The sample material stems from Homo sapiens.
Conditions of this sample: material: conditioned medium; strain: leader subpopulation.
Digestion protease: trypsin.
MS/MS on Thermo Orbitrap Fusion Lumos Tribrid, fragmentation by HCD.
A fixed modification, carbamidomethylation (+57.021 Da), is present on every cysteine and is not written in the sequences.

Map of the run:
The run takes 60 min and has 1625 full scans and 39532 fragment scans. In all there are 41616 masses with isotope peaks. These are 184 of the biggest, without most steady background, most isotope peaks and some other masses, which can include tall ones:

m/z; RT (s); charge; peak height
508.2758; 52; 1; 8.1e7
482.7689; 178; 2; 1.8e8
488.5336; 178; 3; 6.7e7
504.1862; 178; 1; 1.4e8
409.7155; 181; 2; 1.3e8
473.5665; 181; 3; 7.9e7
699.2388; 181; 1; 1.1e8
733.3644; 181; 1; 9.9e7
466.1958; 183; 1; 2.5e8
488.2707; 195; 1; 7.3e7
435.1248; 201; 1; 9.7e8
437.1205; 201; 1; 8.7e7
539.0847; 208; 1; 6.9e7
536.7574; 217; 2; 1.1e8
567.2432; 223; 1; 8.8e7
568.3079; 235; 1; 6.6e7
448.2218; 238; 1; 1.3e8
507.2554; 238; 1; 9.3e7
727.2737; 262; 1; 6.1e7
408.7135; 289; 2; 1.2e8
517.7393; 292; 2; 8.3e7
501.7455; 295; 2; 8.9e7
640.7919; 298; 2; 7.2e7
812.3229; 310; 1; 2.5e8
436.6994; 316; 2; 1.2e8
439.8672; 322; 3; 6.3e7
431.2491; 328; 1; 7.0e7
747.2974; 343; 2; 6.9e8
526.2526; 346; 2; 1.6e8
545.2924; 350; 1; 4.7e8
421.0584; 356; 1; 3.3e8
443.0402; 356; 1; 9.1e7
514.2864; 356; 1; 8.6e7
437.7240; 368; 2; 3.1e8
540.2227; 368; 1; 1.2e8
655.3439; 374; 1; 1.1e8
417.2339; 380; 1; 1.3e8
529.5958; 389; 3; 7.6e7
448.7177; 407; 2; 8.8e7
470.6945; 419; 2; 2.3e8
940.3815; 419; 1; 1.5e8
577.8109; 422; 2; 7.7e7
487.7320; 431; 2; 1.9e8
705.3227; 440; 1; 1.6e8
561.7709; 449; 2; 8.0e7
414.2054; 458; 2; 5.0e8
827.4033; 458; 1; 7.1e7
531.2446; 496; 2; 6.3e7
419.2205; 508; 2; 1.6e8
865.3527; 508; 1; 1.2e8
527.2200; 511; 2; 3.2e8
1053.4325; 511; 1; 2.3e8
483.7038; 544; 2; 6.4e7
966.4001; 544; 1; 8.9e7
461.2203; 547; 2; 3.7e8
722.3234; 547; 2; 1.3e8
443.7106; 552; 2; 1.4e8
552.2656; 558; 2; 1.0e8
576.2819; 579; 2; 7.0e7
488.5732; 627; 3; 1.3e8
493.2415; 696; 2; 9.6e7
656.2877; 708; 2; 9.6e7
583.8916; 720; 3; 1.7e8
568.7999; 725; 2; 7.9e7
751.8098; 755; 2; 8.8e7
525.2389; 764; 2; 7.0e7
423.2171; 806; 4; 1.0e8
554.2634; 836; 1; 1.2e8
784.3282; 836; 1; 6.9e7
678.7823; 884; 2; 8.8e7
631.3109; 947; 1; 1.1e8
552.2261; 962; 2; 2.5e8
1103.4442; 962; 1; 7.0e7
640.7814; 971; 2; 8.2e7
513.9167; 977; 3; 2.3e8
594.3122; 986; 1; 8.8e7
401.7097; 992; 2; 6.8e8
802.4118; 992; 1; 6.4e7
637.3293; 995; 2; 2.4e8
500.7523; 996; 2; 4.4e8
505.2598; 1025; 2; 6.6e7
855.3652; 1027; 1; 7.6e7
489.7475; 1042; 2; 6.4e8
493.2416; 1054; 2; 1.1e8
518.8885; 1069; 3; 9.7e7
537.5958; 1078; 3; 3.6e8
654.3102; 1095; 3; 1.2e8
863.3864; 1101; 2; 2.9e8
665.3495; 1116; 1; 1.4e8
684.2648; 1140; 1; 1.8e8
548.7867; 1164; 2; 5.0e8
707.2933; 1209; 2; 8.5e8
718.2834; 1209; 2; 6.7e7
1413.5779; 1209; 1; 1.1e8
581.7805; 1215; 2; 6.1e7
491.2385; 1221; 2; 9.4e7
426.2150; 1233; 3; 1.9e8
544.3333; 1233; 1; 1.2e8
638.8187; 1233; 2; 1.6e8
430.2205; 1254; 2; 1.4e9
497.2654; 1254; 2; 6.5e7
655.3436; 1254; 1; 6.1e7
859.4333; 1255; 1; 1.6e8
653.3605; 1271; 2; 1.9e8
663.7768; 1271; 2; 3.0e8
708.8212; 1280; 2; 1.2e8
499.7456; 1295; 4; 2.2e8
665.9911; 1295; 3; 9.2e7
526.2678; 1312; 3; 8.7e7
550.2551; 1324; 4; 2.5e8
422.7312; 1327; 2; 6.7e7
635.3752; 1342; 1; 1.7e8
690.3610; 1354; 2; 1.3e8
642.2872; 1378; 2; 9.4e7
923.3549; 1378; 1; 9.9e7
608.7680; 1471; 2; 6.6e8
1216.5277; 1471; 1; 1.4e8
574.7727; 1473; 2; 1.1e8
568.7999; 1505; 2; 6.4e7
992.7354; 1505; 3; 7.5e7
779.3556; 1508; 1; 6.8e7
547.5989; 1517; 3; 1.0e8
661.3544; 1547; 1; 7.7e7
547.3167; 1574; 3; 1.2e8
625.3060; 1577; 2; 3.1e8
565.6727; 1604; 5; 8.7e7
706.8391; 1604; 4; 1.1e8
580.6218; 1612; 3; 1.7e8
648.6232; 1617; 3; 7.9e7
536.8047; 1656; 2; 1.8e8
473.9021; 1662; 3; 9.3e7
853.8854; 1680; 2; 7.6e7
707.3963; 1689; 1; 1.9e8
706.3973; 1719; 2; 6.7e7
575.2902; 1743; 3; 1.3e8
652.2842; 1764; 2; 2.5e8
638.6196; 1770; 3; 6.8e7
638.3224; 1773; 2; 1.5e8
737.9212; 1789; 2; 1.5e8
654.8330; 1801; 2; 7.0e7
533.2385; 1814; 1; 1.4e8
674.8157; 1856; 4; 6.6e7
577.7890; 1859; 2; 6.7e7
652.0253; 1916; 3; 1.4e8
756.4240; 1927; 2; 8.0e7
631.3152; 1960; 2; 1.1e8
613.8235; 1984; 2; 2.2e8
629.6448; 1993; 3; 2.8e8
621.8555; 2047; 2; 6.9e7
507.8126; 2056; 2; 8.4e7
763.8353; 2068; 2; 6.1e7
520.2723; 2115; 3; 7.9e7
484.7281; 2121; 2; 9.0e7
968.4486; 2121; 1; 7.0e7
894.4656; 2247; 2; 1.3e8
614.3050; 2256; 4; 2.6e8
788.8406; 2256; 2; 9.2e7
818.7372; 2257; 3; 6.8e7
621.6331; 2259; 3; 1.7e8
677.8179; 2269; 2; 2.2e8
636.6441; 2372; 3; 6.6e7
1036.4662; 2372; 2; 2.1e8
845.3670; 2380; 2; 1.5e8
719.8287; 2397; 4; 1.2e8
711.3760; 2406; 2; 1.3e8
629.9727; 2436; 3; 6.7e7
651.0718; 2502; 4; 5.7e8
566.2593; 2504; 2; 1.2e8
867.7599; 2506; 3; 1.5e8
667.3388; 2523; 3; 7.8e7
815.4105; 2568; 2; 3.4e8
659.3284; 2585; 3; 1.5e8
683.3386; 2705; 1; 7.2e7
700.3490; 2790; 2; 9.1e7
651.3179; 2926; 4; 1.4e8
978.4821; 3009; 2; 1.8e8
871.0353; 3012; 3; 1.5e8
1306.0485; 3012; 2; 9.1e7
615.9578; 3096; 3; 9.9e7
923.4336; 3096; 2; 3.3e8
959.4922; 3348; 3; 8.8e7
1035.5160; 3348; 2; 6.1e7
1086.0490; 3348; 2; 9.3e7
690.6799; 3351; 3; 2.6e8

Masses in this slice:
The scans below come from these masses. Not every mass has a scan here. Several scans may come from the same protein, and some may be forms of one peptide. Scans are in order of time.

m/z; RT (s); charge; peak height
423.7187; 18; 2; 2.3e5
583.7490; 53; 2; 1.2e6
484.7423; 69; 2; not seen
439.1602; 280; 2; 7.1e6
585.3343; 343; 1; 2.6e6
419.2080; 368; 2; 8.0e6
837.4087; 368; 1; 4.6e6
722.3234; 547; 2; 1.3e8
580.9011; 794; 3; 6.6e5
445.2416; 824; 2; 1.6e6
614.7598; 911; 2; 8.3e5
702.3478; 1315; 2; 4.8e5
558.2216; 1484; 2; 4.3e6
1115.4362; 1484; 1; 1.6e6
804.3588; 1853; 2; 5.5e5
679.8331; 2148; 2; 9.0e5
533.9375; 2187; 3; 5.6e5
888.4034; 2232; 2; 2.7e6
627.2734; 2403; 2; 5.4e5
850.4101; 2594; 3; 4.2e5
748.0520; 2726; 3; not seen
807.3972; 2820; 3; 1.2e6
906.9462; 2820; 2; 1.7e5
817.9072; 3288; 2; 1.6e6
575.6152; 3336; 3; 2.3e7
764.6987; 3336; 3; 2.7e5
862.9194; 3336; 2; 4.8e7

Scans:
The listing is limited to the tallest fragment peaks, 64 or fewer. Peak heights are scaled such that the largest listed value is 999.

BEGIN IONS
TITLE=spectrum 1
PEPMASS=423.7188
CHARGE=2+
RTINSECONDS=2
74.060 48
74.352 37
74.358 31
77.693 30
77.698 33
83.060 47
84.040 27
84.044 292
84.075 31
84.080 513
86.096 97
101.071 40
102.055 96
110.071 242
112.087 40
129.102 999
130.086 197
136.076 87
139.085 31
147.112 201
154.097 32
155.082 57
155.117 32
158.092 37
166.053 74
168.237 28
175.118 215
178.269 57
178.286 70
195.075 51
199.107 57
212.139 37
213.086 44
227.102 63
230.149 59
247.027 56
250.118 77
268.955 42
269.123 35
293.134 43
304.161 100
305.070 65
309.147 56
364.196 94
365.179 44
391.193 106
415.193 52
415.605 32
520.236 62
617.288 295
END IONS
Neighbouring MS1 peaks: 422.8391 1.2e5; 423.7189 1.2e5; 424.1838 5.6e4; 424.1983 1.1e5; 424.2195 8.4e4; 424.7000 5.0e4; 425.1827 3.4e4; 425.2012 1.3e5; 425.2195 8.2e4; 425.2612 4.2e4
Proposed peptides:
  TKPESER (99%)
Source protein: Albumin (ALB, P02769, Bos taurus), a common contaminant
Fragment annotation:
mz,ion
74.06,a1
84.04,immonium E-18
84.08,immonium K-17
102.06,immonium E
112.09,immonium R-17
158.09,y1-17
175.12,y1
212.14,b2-18
230.15,b2
304.16,y2
309.15,y5(2+)
391.19,y3
520.24,y4
617.29,y5

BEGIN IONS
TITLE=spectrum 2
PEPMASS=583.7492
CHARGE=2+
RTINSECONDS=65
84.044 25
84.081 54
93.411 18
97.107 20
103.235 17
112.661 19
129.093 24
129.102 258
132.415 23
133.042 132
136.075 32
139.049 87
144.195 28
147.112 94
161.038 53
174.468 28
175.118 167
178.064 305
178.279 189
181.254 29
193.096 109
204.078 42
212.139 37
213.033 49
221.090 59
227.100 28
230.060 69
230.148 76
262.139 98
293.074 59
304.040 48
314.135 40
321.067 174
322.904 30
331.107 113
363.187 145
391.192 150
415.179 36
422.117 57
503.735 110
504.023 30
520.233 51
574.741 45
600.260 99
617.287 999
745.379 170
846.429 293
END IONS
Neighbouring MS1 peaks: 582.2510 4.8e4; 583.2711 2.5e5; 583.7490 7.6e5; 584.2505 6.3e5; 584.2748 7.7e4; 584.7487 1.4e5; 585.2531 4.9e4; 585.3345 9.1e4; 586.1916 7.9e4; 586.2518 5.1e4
Against scan 1, this peptide measures about 320.06 Da heavier. Recurring here: scan 1's y1, y3, y4 and y5.
Proposed peptides:
  CCTKPESER (99%)
Source protein: Albumin (ALB, P02769, Bos taurus), a common contaminant
Fragment annotation:
mz,ion
84.04,immonium E-18
84.08,immonium K-17
133.04,a1
175.12,y1
212.14,int(TK-18)
227.10,int(PE)
230.15,int(TK)
293.07,a2
314.14,int(PES)
321.07,b2
391.19,y3
422.12,b3
503.74,y8(2+)
520.23,y4
574.74,precursor-18(2+)
600.26,y5-17
617.29,y5
745.38,y6
846.43,y7

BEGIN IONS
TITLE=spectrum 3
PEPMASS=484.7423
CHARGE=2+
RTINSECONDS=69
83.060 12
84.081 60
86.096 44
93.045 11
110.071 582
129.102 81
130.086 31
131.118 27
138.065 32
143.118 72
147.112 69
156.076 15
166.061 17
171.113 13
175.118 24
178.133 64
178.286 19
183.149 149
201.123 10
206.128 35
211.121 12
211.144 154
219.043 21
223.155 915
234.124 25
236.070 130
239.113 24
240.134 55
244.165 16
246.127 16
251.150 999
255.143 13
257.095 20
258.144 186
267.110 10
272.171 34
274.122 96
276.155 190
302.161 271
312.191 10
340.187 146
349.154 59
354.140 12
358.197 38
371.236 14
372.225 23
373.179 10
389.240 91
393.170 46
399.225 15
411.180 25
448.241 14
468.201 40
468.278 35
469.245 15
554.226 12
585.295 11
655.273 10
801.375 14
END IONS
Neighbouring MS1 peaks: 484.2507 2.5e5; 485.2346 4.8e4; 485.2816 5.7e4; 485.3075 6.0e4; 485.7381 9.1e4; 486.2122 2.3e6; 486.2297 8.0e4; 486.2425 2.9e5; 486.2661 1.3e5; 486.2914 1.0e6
Proposed peptides: not identified

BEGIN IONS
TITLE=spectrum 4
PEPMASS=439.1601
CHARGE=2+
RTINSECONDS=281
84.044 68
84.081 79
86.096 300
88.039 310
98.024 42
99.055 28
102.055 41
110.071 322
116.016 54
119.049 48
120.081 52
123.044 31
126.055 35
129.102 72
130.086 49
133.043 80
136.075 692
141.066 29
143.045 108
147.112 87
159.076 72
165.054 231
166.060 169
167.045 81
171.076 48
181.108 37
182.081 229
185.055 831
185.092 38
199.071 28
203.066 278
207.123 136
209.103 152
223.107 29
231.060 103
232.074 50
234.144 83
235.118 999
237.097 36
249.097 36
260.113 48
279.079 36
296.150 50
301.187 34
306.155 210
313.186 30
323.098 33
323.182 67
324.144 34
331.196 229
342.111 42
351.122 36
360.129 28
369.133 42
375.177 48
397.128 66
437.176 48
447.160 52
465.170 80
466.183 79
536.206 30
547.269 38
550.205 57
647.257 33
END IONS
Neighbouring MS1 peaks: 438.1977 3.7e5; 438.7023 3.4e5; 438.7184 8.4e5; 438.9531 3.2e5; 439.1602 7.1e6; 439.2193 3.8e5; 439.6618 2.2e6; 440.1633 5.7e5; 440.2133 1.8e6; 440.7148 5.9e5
Proposed peptides:
  DDPHACY (60%)
Source protein: Albumin (ALB, P02769, Bos taurus), a common contaminant, if the peptide is right
Fragment annotation:
mz,ion
88.04,a1
110.07,immonium H
133.04,immonium C(cam)
136.08,immonium Y
182.08,y1
203.07,a2
231.06,b2
306.16,int(PHA)
342.11,y2
369.13,int(HAC)
437.18,a4
447.16,b4-18
465.17,b4
466.18,int(PHAC)
536.21,b5
550.21,y4
647.26,y5

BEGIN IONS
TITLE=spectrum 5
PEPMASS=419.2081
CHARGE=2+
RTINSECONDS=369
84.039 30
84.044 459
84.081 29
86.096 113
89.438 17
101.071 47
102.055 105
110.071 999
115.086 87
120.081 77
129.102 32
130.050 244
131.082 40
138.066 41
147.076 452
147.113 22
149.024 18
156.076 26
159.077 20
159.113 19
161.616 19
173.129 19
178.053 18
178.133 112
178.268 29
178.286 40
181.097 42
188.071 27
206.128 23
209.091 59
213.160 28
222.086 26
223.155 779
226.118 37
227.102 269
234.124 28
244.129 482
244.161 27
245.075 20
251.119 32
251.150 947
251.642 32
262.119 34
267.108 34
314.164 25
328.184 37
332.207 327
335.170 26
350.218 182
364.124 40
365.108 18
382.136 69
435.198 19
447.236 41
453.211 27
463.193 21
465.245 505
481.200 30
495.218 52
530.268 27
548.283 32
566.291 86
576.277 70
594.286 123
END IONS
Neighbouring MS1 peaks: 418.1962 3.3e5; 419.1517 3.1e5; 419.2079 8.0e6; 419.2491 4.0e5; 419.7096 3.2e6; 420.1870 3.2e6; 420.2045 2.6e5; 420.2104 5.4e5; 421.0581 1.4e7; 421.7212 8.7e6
Proposed peptides:
  HLVDEPQ (95%)
Source protein: Albumin (ALB, P02769, Bos taurus), a common contaminant
Fragment annotation:
mz,ion
84.04,immonium E-18
86.10,immonium L/I
101.07,immonium Q
102.06,immonium E
110.07,immonium H
130.05,y1-17
147.08,y1
213.16,int(LV)
223.16,a2
226.12,y2-18
227.10,y2-17
244.13,y2
245.08,int(DE)
251.15,b2
328.18,int(LVD)
332.21,b3-18
350.22,b3
447.24,b4-18
465.25,b4
566.29,a5
576.28,b5-18
594.29,b5

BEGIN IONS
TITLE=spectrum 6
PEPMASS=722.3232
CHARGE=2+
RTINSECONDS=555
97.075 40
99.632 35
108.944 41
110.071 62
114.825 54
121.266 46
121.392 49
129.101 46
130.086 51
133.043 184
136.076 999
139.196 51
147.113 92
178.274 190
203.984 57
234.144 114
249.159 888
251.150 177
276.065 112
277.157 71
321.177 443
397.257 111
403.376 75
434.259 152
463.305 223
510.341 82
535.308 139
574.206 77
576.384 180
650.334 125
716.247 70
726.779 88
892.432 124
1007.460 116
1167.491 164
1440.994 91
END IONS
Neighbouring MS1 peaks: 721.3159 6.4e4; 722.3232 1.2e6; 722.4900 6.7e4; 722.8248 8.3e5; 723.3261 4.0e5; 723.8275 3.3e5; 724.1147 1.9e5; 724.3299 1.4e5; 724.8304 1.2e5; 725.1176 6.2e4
Proposed peptides:
  YICDNQDTISSK (99%)
Source protein: Albumin (ALB, P02769, Bos taurus), a common contaminant
Fragment annotation:
mz,ion
129.10,y1-18
130.09,y1-17
133.04,immonium C(cam)
136.08,immonium Y
147.11,y1
234.14,y2
249.16,a2
276.07,int(CD)
277.16,b2
321.18,y3
434.26,y4
535.31,y5
650.33,y6
892.43,y8
1007.46,y9
1167.49,y10

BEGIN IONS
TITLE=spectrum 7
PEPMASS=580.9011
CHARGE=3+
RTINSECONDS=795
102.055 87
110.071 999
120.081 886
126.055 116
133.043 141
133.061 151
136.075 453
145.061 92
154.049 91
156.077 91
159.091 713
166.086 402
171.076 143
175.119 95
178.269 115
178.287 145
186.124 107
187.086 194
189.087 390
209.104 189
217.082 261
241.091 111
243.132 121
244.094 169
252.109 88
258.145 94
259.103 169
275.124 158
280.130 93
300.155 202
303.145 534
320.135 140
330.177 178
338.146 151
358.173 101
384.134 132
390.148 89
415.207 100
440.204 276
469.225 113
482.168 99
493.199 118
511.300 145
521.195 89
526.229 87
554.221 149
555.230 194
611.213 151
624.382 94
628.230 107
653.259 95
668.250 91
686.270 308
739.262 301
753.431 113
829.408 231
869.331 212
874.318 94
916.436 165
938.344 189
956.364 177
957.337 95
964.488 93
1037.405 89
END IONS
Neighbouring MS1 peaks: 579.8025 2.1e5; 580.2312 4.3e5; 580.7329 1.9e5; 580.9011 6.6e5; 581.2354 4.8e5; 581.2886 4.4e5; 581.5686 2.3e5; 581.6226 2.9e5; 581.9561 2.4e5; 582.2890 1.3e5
Proposed peptides:
  SEEAHAEDSVMDHHF (99%)
Source protein: SERPINE1 mRNA-binding protein 1 (SERBP1, Q8NC51)
Fragment annotation:
mz,ion
102.06,immonium E
110.07,immonium H
120.08,immonium F
166.09,y1
189.09,a2
209.10,int(AH)
217.08,b2
275.12,int(HH)
303.15,y2
320.14,int(EAH-18)
338.15,int(EAH)
384.13,int(MDH)
390.15,int(DHH)
440.20,y3
521.20,int(MDHH)
526.23,a5
554.22,b5
555.23,y4
686.27,y5
869.33,b8
938.34,b9-18
956.36,b9

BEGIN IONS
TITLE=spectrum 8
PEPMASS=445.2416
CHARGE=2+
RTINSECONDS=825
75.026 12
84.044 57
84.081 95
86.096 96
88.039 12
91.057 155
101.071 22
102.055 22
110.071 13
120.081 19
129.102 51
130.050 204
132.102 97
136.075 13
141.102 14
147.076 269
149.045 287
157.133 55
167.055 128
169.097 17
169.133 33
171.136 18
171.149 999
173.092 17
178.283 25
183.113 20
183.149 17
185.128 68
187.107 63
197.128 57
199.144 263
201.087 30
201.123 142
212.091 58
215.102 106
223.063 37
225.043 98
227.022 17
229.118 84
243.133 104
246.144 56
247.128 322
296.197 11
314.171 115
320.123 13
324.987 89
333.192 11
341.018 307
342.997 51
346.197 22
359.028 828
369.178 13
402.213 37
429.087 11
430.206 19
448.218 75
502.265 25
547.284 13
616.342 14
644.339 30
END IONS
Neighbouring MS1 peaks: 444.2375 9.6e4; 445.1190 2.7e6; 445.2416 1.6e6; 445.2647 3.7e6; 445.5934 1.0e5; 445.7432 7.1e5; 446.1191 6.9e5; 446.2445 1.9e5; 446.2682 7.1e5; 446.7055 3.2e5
Proposed peptides:
  KFGDPVVQ (60%)
Source protein: Heat shock 70 kDa protein 1A (HSPA1A, P0DMV8), if the peptide is right
Fragment annotation:
mz,ion
84.04,immonium Q-17
84.08,immonium K-17
88.04,immonium D
101.07,immonium Q
120.08,immonium F
130.05,y1-17
147.08,y1
229.12,y2-17
246.14,y2
333.19,b3
430.21,b4-18
448.22,b4
616.34,a6
644.34,b6

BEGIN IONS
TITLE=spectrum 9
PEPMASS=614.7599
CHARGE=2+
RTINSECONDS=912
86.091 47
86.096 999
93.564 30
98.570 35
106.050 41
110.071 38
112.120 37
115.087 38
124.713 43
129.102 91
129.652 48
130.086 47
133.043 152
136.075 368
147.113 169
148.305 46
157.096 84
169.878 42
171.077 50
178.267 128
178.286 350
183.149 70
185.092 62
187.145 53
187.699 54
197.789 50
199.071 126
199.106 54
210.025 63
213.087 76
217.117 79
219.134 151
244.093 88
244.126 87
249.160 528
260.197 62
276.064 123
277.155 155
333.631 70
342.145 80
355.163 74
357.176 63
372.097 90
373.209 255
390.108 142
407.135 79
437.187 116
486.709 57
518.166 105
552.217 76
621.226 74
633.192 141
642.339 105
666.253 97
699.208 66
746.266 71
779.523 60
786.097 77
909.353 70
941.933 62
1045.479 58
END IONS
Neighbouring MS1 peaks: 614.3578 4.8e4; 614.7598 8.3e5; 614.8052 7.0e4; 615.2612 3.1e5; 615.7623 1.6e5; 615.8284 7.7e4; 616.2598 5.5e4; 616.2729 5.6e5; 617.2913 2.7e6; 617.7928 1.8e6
Relative to scan 6, this peptide measures about 215.13 Da lighter. Shared peaks include scan 6's b2. Shifted by that mass: that scan's y3 to 106.05 (y1 here), y4 to 219.13 (y2 here).
Proposed peptides:
  YICDNQDTIS (90%)
Source protein: Albumin (ALB, P02769, Bos taurus), a common contaminant
Fragment annotation:
mz,ion
86.10,immonium L/I
106.05,y1
133.04,immonium C(cam)
136.08,immonium Y
219.13,y2
249.16,a2
277.16,b2
390.11,int(CDN)
437.19,b3
518.17,int(CDNQ)
552.22,b4
666.25,b5
909.35,b7

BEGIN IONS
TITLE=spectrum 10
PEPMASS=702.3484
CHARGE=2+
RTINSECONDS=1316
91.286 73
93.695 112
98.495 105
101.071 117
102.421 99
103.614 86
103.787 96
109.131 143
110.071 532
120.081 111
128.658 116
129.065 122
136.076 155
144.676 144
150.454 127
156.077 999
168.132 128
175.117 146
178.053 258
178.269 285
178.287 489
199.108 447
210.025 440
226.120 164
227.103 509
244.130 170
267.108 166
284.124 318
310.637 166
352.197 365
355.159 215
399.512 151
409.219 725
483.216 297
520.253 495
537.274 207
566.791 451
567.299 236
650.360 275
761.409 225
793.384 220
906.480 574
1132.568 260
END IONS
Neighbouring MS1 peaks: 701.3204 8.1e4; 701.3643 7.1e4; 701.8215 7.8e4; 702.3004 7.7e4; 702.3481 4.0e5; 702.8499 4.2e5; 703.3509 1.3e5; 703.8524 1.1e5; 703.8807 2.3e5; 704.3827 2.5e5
Proposed peptides:
  DGVPEGAQLQGPVH (99%)
Source protein: Y-box-binding protein 3 (YBX3, P16989)
Fragment annotation:
mz,ion
101.07,immonium Q
110.07,immonium H
129.07,int(GA)
156.08,y1
199.11,int(PE-28)
227.10,int(PE)
244.13,a3
284.12,int(PEG)
352.20,y3
355.16,int(PEGA)
409.22,y4
483.22,int(PEGAQ)
520.25,y5-17
537.27,y5
566.79,y11(2+)
650.36,y6
906.48,y9
1132.57,y11

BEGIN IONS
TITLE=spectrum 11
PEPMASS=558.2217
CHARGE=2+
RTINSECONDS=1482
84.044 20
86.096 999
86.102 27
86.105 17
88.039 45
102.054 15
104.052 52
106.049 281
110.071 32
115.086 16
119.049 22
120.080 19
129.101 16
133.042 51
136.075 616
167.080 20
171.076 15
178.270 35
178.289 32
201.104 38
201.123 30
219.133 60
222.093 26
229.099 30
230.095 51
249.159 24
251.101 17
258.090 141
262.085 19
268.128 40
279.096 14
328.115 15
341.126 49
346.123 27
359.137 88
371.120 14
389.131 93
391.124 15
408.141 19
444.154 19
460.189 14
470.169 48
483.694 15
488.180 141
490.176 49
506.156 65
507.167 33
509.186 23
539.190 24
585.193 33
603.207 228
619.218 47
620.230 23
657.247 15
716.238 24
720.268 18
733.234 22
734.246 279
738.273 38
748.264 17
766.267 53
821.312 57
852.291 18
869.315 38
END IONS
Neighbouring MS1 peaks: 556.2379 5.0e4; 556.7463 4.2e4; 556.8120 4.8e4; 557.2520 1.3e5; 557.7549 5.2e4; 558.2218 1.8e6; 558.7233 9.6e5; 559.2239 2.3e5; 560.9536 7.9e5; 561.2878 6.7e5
Proposed peptides:
  MPCTEDYLS (99%)
Source protein: Albumin (ALB, P02769, Bos taurus), a common contaminant
Fragment annotation:
mz,ion
84.04,immonium E-18
86.10,immonium L/I
88.04,y1-18
102.05,immonium E
104.05,immonium M
106.05,y1
133.04,immonium C(cam)
136.08,immonium Y
201.10,a2
201.12,y2-18
219.13,y2
229.10,b2
230.10,int(PC-28)
251.10,int(DY-28)
258.09,int(PC)
262.09,int(CT)
279.10,int(DY)
328.12,int(TED-18)
341.13,int(PCT-18)
346.12,int(TED)
359.14,int(PCT)
371.12,b3-18
389.13,b3
391.12,int(CTE)
408.14,int(EDY)
488.18,int(PCTE)
490.18,b4
506.16,int(CTED)
509.19,int(TEDY)
603.21,int(PCTED)
619.22,b5
716.24,b6-18
734.25,b6
766.27,int(PCTEDY)

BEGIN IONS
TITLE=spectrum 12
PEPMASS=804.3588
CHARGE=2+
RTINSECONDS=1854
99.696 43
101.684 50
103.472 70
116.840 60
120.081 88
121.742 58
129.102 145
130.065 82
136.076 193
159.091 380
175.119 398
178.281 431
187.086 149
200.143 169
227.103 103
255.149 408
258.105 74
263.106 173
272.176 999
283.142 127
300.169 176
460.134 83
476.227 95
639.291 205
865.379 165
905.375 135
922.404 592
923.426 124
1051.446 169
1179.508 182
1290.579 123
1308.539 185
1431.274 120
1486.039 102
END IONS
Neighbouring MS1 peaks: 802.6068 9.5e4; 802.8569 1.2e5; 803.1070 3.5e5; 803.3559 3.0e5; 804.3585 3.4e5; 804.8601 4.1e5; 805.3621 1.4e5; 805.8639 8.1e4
Proposed peptides:
  WIEQEGPEYWDR (99%)
Source protein: HLA class I histocompatibility antigen, B alpha chain (HLA-B, P01889)
Fragment annotation:
mz,ion
136.08,immonium Y
159.09,immonium W
175.12,y1
227.10,int(PE)
272.18,a2
300.17,b2
476.23,y3
639.29,y4
865.38,y6
905.38,y7-17
922.40,y7
1051.45,y8
1179.51,y9
1308.54,y10

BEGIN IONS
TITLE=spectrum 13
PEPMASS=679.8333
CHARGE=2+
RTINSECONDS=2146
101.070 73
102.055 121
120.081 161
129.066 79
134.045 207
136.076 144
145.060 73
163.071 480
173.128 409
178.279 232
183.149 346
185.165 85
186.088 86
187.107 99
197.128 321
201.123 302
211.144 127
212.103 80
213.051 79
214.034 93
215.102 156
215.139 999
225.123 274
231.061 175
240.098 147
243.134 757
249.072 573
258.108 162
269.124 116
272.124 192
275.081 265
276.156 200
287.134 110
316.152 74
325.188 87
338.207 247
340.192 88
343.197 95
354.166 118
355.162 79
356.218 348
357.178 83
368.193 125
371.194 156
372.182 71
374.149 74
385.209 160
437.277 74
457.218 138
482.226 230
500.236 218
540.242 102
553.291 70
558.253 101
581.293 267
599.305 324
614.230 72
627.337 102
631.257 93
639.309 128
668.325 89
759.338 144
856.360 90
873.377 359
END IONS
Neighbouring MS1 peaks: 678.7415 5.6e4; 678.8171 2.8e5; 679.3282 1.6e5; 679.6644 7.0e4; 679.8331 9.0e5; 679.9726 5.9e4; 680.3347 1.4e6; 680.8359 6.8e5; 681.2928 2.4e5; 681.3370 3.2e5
Proposed peptides:
  ELEQVCNPIISG (99%)
Source protein: Heat shock 70 kDa protein 1A (HSPA1A, P0DMV8)
Fragment annotation:
mz,ion
101.07,immonium Q
102.06,a1
145.06,y2-18
163.07,y2
215.14,a2
225.12,b2-18
243.13,b2
276.16,y3
325.19,int(NPI)
354.17,b3-18
357.18,int(EQV)
371.19,int(LEQ)
372.18,b3
374.15,int(VCN)
482.23,b4-18
500.24,b4
581.29,b5-18
599.31,b5
759.34,b6
856.36,b7-17
873.38,b7

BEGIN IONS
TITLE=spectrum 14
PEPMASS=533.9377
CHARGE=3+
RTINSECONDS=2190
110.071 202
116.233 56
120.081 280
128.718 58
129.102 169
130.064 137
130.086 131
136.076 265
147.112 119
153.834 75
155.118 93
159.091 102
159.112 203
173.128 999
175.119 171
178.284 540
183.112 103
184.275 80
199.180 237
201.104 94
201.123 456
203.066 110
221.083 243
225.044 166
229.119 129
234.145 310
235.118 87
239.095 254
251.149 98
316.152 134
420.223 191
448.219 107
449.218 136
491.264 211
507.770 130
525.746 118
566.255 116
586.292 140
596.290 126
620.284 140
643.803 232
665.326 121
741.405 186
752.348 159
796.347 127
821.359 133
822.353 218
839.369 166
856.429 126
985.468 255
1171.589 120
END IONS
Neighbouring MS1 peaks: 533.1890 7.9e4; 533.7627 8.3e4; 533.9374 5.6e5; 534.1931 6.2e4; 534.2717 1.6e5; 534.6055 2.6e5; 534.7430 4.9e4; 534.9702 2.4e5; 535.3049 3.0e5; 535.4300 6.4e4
Proposed peptides:
  LSIDSVEDHLAWSK (99%)
Source protein: Peroxiredoxin-6 (PRDX6, P30041)
Fragment annotation:
mz,ion
110.07,immonium H
129.10,y1-18
130.09,y1-17
147.11,y1
159.09,immonium W
173.13,a2
183.11,b2-18
201.12,b2
203.07,int(DS)
229.12,int(ID)
234.15,y2
251.15,int(HL)
316.15,int(SID)
420.22,y3
491.26,y4
586.29,y10(2+)
643.80,y11(2+)
741.41,y6
856.43,y7
985.47,y8

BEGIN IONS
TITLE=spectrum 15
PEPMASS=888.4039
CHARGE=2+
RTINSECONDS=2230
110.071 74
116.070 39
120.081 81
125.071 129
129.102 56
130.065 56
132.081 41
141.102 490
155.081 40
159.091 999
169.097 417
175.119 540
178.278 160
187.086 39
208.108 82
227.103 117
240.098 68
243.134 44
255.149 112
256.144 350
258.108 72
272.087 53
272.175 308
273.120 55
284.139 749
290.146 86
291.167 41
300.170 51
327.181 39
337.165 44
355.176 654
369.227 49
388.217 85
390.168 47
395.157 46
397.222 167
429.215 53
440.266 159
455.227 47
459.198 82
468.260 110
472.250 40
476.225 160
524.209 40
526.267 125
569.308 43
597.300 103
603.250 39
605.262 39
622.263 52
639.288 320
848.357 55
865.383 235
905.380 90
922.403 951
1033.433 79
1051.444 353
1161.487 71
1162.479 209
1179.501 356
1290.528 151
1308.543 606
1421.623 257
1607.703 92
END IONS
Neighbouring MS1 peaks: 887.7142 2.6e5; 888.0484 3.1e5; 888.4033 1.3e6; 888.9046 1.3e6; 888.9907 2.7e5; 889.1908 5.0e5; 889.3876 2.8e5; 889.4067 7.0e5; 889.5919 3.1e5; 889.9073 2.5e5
Against scan 12, this peptide measures about 168.09 Da heavier. Recurring here: scan 12's y1, y3, y4, y6, y7, y8, y9 and y10. Moved by the same mass: that scan's b2 to 468.26 (b4 here).
Proposed peptides:
  APWIEQEGPEYWDR (99%)
Source protein: HLA class I histocompatibility antigen, B alpha chain (HLA-B, P01889)
Fragment annotation:
mz,ion
141.10,a2
155.08,int(GP)
159.09,immonium W
169.10,b2
175.12,y1
227.10,int(PE)
240.10,int(EQ-18)
243.13,int(IE)
256.14,int(PW-28)
258.11,int(EQ)
272.18,int(WI-28)
273.12,y2-17
284.14,int(PW)
290.15,y2
300.17,int(WI)
327.18,a3
337.17,b3-18
355.18,b3
390.17,int(PEY)
397.22,int(PWI)
429.22,int(WIE)
440.27,a4
459.20,y3-17
468.26,b4
476.23,y3
526.27,int(PWIE)
569.31,a5
597.30,b5
622.26,y4-17
639.29,y4
848.36,y6-17
865.38,y6
905.38,y7-17
922.40,y7
1033.43,y8-18
1051.44,y8
1161.49,y9-18
1162.48,y9-17
1179.50,y9
1290.53,y10-18
1308.54,y10
1421.62,y11
1607.70,y12

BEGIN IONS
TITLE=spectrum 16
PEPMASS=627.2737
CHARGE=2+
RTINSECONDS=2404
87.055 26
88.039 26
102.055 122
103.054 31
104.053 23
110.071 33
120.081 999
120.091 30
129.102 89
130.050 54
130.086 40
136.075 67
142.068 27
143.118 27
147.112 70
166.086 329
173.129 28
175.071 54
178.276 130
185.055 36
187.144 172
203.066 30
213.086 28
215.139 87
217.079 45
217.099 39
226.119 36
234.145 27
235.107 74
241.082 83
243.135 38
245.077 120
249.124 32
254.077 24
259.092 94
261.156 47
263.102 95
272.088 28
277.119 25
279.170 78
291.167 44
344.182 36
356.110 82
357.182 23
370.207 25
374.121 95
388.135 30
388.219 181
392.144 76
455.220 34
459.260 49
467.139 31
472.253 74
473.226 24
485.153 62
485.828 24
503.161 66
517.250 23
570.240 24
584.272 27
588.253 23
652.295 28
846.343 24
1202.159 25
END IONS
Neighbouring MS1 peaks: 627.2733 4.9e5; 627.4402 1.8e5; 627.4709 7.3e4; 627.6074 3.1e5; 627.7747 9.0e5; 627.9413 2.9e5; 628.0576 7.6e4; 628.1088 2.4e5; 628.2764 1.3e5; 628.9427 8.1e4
Proposed peptides:
  TLEEDEEELF (99%)
Source protein: Ran-specific GTPase-activating protein (RANBP1, P43487)
Fragment annotation:
mz,ion
88.04,immonium D
102.06,immonium E
120.08,immonium F
166.09,y1
187.14,a2
215.14,b2
241.08,int(EE-18)
243.14,int(LE)
245.08,int(ED)
259.09,int(EE)
279.17,y2
344.18,b3
356.11,int(EED-18)
374.12,int(EED)
388.14,int(EEE)
455.22,b4-18
473.23,b4
503.16,int(EEDE)
570.24,b5-18
588.25,b5
846.34,b7

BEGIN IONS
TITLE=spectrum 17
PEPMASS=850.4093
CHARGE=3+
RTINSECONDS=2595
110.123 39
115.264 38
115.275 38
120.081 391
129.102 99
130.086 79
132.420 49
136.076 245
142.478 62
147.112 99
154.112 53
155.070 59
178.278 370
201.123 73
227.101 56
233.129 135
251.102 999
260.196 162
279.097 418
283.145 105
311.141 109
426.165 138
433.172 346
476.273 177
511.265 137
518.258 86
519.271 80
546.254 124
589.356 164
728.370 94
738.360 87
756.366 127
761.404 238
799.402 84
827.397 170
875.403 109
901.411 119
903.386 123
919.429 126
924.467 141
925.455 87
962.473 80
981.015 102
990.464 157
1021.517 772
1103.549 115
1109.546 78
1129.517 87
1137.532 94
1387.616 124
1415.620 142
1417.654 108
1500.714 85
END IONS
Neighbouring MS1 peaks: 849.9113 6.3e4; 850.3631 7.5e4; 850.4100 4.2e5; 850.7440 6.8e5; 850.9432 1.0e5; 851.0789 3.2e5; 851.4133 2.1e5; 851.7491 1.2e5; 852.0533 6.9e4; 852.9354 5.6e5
Proposed peptides:
  DYFYASRPESQALPYGDISELK (99%)
Source protein: N-acetylgalactosaminyltransferase 7 (GALNT7, Q86SF2)
Fragment annotation:
mz,ion
120.08,immonium F
129.10,y1-18
130.09,y1-17
136.08,immonium Y
147.11,y1
201.12,int(IS)
227.10,int(PE)
251.10,a2
260.20,y2
279.10,b2
283.15,int(YF-28)
311.14,int(YF)
426.17,b3
433.17,int(PYGD)
476.27,y4
511.27,y9(2+)
546.25,int(PYGDI)
589.36,y5
761.40,y7
924.47,y8
1021.52,y9
1415.62,b12

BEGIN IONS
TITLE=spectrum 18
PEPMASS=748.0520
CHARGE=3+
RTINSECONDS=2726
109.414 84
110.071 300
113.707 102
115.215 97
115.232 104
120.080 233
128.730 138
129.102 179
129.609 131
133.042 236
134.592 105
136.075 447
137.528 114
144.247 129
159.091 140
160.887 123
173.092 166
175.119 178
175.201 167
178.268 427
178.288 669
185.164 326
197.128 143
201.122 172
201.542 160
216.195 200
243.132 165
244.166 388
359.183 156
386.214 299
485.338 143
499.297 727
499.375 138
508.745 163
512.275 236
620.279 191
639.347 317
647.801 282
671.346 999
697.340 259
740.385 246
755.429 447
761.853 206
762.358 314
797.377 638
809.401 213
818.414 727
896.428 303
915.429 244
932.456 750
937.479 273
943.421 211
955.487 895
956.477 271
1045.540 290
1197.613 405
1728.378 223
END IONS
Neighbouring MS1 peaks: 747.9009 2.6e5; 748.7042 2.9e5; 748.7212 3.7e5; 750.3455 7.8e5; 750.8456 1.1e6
Proposed peptides:
  KPANDITSQLEINFGDLGRPG (99%)
Source protein: SERPINE1 mRNA-binding protein 1 (SERBP1, Q8NC51)
Fragment annotation:
mz,ion
120.08,immonium F
173.09,y2
243.13,int(LE)
386.21,y4
499.30,y5
639.35,b6
671.35,y7
740.39,b7
818.41,y8
915.43,y9-17
932.46,y9
937.48,b9-18
955.49,b9
1045.54,y10
1197.61,b11

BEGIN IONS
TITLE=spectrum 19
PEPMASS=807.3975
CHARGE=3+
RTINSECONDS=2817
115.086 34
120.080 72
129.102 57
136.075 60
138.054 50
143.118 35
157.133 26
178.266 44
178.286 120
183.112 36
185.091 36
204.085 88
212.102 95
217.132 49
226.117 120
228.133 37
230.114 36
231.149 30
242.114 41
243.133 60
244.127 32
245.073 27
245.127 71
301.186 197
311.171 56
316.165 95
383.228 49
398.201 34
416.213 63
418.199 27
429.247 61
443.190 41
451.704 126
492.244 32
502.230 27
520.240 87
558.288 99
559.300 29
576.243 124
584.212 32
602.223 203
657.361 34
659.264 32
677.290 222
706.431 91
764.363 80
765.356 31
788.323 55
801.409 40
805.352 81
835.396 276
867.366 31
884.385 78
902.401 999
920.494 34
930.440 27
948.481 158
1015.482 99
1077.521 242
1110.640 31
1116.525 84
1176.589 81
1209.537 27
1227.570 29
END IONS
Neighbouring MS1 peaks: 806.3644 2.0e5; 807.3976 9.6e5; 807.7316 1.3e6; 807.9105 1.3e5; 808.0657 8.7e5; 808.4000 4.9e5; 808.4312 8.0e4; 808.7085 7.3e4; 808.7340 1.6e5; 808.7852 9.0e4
Proposed peptides:
  KDEFPFALEVQTLPQTCDGPK (99%)
Source protein: Alpha-2-macroglobulin (A2M, Q7SIH1, Bos taurus), a common contaminant
Fragment annotation:
mz,ion
120.08,immonium F
129.10,y1-18
212.10,int(QT-18)
217.13,int(FP-28)
226.12,b2-18
228.13,int(VQ)
230.11,int(QT)
243.13,int(LE)
244.13,b2
245.13,int(FP)
301.19,y3
316.17,int(PFA)
398.20,y4-18
416.21,y4
418.20,b7(2+)
429.25,int(PFAL)
443.19,y8-17(2+)
451.70,y8(2+)
492.24,a4
502.23,b4-18
520.24,b4
558.29,int(PFALE)
576.24,y5
602.22,int(PQTCD)
657.36,int(PFALEV)
677.29,y6
764.36,b6
788.32,y7-17
805.35,y7
835.40,b7
884.39,y8-18
902.40,y8
948.48,b8
1015.48,y9
1077.52,b9
1116.53,y10
1176.59,b10
1227.57,y11-17

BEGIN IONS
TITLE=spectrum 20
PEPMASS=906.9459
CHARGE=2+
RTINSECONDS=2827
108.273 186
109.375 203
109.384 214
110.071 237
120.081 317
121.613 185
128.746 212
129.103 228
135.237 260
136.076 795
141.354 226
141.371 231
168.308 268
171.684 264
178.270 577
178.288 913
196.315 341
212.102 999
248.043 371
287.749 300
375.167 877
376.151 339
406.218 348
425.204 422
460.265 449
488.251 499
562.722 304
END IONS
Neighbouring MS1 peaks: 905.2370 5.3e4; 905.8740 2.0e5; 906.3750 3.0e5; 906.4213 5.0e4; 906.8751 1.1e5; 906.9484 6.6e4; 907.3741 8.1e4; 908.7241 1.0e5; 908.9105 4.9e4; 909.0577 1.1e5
Proposed peptides:
  PNYIVPDYMPVVYDK (55%)
Source protein: Cytoplasmic dynein 1 heavy chain 1 (DYNC1H1, Q14204), if the peptide is right
Fragment annotation:
mz,ion
129.10,y1-18
136.08,immonium Y
212.10,b2
375.17,b3
376.15,int(PDY)
425.20,y3
488.25,b4

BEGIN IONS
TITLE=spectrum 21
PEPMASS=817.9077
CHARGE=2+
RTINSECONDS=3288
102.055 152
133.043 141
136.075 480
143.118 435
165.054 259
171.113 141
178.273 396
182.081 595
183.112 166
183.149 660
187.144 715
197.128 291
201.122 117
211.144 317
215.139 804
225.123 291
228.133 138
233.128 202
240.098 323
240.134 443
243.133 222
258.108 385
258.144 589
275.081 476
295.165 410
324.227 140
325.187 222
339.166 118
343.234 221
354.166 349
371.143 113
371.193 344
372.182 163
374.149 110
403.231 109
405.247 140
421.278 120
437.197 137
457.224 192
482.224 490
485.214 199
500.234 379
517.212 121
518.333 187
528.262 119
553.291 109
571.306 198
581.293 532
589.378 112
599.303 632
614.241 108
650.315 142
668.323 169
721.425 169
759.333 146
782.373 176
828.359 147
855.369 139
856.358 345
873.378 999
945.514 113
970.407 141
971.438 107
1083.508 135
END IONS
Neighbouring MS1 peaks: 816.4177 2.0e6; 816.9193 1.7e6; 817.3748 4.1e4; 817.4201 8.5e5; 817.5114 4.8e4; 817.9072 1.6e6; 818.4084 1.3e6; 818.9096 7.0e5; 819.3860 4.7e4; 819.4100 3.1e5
Compared with scan 13, the neutral mass is about 276.15 Da heavier. The peaks in common include scan 13's b2, b4, b5, b6 and b7.
Proposed peptides:
  ELEQVCNPIISGLY (99%)
Source protein: Heat shock 70 kDa protein 1A (HSPA1A, P0DMV8)
Fragment annotation:
mz,ion
102.06,a1
133.04,immonium C(cam)
136.08,immonium Y
143.12,int(GL-28)
171.11,int(GL)
182.08,y1
183.11,int(IS-18)
183.15,int(PI-28)
201.12,int(IS)
211.14,int(PI)
215.14,a2
225.12,b2-18
228.13,int(QV)
240.10,int(EQ-18)
240.13,int(ISG-18)
243.13,b2
258.11,int(EQ)
258.14,int(ISG)
275.08,int(CN)
295.17,y2
324.23,int(PII)
325.19,int(NPI)
354.17,b3-18
371.19,int(LEQ)
374.15,int(VCN)
482.22,b4-18
485.21,int(CNPI)
500.23,b4
571.31,a5
581.29,b5-18
599.30,b5
759.33,b6
855.37,b7-18
873.38,b7
1083.51,b9

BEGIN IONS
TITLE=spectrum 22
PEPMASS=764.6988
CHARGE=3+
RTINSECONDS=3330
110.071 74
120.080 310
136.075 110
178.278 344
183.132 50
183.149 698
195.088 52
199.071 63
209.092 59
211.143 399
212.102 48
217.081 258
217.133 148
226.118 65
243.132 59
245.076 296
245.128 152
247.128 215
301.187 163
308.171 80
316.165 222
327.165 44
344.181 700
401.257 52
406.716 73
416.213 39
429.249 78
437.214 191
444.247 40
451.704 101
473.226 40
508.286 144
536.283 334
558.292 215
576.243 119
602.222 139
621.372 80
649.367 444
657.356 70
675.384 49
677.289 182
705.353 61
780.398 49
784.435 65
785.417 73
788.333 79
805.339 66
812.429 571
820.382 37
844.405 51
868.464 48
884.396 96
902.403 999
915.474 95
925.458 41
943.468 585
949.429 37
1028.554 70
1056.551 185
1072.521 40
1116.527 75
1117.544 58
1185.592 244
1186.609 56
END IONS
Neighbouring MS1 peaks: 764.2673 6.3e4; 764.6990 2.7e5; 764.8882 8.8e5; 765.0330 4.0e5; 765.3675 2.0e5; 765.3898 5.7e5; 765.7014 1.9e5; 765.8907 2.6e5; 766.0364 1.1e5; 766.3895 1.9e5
Relative to scan 19, this peptide measures about 128.10 Da lighter. The peaks in common include scan 19's y3, y4, y5, y6, y7, y8, y8(2+) and y10. Shifted by that mass: scan 19's b8 to 820.38 (b7 here), b9 to 949.43 (b8 here).
Proposed peptides:
  DEFPFALEVQTLPQTCDGPK (99%)
Source protein: Alpha-2-macroglobulin (A2M, Q7SIH1, Bos taurus), a common contaminant
Fragment annotation:
mz,ion
120.08,immonium F
217.08,a2
245.08,b2
301.19,y3
316.17,int(PFA)
327.17,int(PQT)
416.21,y4
429.25,int(PFAL)
451.70,y8(2+)
558.29,int(PFALE)
576.24,y5
602.22,int(PQTCD)
657.36,int(PFALEV)
677.29,y6
805.34,y7
820.38,b7
884.40,y8-18
902.40,y8
949.43,b8
1116.53,y10

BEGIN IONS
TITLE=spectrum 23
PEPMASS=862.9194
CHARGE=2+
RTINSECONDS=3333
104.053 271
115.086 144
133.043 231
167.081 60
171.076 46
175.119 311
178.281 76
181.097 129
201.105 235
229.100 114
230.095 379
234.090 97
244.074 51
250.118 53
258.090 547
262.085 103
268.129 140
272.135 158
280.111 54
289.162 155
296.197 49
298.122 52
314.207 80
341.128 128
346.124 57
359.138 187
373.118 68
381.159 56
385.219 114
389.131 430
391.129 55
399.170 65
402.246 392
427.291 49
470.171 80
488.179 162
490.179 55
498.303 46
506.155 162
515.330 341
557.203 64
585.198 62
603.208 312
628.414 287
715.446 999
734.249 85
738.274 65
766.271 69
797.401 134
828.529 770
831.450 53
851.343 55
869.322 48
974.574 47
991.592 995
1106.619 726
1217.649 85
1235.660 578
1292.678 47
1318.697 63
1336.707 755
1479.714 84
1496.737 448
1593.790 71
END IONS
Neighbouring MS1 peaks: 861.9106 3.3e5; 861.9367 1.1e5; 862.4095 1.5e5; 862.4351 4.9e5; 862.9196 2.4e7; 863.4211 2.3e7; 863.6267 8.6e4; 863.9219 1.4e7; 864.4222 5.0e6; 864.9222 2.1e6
Relative to scan 11, this peptide measures about 609.40 Da heavier. The peaks in common include that scan's b2, b3, b4 and b6. Shifted by that mass: scan 11's y1 to 715.45 (y6 here), y2 to 828.53 (y7 here).
Proposed peptides:
  MPCTEDYLSLILNR (99%)
Source protein: Albumin (ALB, P02769, Bos taurus), a common contaminant
Fragment annotation:
mz,ion
104.05,immonium M
133.04,immonium C(cam)
175.12,y1
201.11,a2
229.10,b2
230.10,int(PC-28)
234.09,int(CT-28)
244.07,int(CT-18)
258.09,int(PC)
262.09,int(CT)
272.14,y2-17
289.16,y2
296.20,int(LSL-18)
314.21,int(LSL)
341.13,int(PCT-18)
346.12,int(TED)
359.14,int(PCT)
373.12,int(CTE-18)
385.22,y3-17
389.13,b3
391.13,int(CTE)
402.25,y3
427.29,int(LSLI)
488.18,int(PCTE)
490.18,b4
498.30,y4-17
506.16,int(CTED)
515.33,y4
603.21,int(PCTED)
628.41,y5
715.45,y6
734.25,b6
766.27,int(PCTEDY)
797.40,y13(2+)
828.53,y7
974.57,y8-17
991.59,y8
1106.62,y9
1217.65,y10-18
1235.66,y10
1318.70,y11-18
1336.71,y11
1479.71,y12-17
1496.74,y12
1593.79,y13

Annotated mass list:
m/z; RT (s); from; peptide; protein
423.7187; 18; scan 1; TKPESER; ALB of Bos taurus, a contaminant
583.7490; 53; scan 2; CCTKPESER; ALB of Bos taurus, a contaminant
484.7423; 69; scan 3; unknown; -
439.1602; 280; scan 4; DDPHACY (uncertain); ALB of Bos taurus, a contaminant, if the peptide is right
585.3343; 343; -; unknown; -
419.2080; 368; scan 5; HLVDEPQ; ALB of Bos taurus, a contaminant
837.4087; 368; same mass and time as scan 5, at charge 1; HLVDEPQ; ALB of Bos taurus, a contaminant
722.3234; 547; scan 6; YICDNQDTISSK; ALB of Bos taurus, a contaminant
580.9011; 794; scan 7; SEEAHAEDSVMDHHF; SERBP1
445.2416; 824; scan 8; KFGDPVVQ (uncertain); HSPA1A, if the peptide is right
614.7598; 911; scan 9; YICDNQDTIS; ALB of Bos taurus, a contaminant
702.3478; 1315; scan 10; DGVPEGAQLQGPVH; YBX3
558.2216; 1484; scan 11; MPCTEDYLS; ALB of Bos taurus, a contaminant
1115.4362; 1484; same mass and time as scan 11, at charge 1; MPCTEDYLS; ALB of Bos taurus, a contaminant
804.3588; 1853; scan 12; WIEQEGPEYWDR; HLA-B
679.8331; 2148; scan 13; ELEQVCNPIISG; HSPA1A
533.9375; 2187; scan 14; LSIDSVEDHLAWSK; PRDX6
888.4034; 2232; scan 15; APWIEQEGPEYWDR; HLA-B
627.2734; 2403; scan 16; TLEEDEEELF; RANBP1
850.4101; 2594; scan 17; DYFYASRPESQALPYGDISELK; GALNT7
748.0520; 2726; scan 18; KPANDITSQLEINFGDLGRPG; SERBP1
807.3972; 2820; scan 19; KDEFPFALEVQTLPQTCDGPK; A2M of Bos taurus, a contaminant
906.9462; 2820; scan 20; PNYIVPDYMPVVYDK (uncertain); DYNC1H1, if the peptide is right
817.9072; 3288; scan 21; ELEQVCNPIISGLY; HSPA1A
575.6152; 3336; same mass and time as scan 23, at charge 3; MPCTEDYLSLILNR; ALB of Bos taurus, a contaminant
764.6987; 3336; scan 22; DEFPFALEVQTLPQTCDGPK; A2M of Bos taurus, a contaminant
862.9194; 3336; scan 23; MPCTEDYLSLILNR; ALB of Bos taurus, a contaminant

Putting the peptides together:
- Scans 1, 2, 5, 6, 9, 11 and 23: 7 peptides of Albumin (ALB, P02769, Bos taurus), a common contaminant. These scans cover residues 286-297, 402-408 and 460-482 of its 607 residues. Scan 4 may belong here too.
- Scans 7 and 18: 2 peptides of SERPINE1 mRNA-binding protein 1 (SERBP1, Q8NC51). These scans cover residues 330-344 and 346-366 of its 408 residues.
- Scans 12 and 15: 2 peptides of HLA class I histocompatibility antigen, B alpha chain (HLA-B, P01889). These scans cover residues 73-86 of its 362 residues.
- Scans 13 and 21: 2 peptides of Heat shock 70 kDa protein 1A (HSPA1A, P0DMV8). These scans cover residues 598-611 of its 641 residues. Scan 8 may belong here too.
- Scans 19 and 22: 2 peptides of Alpha-2-macroglobulin (A2M, Q7SIH1, Bos taurus), a common contaminant. These scans cover residues 1373-1393 of its 1510 residues.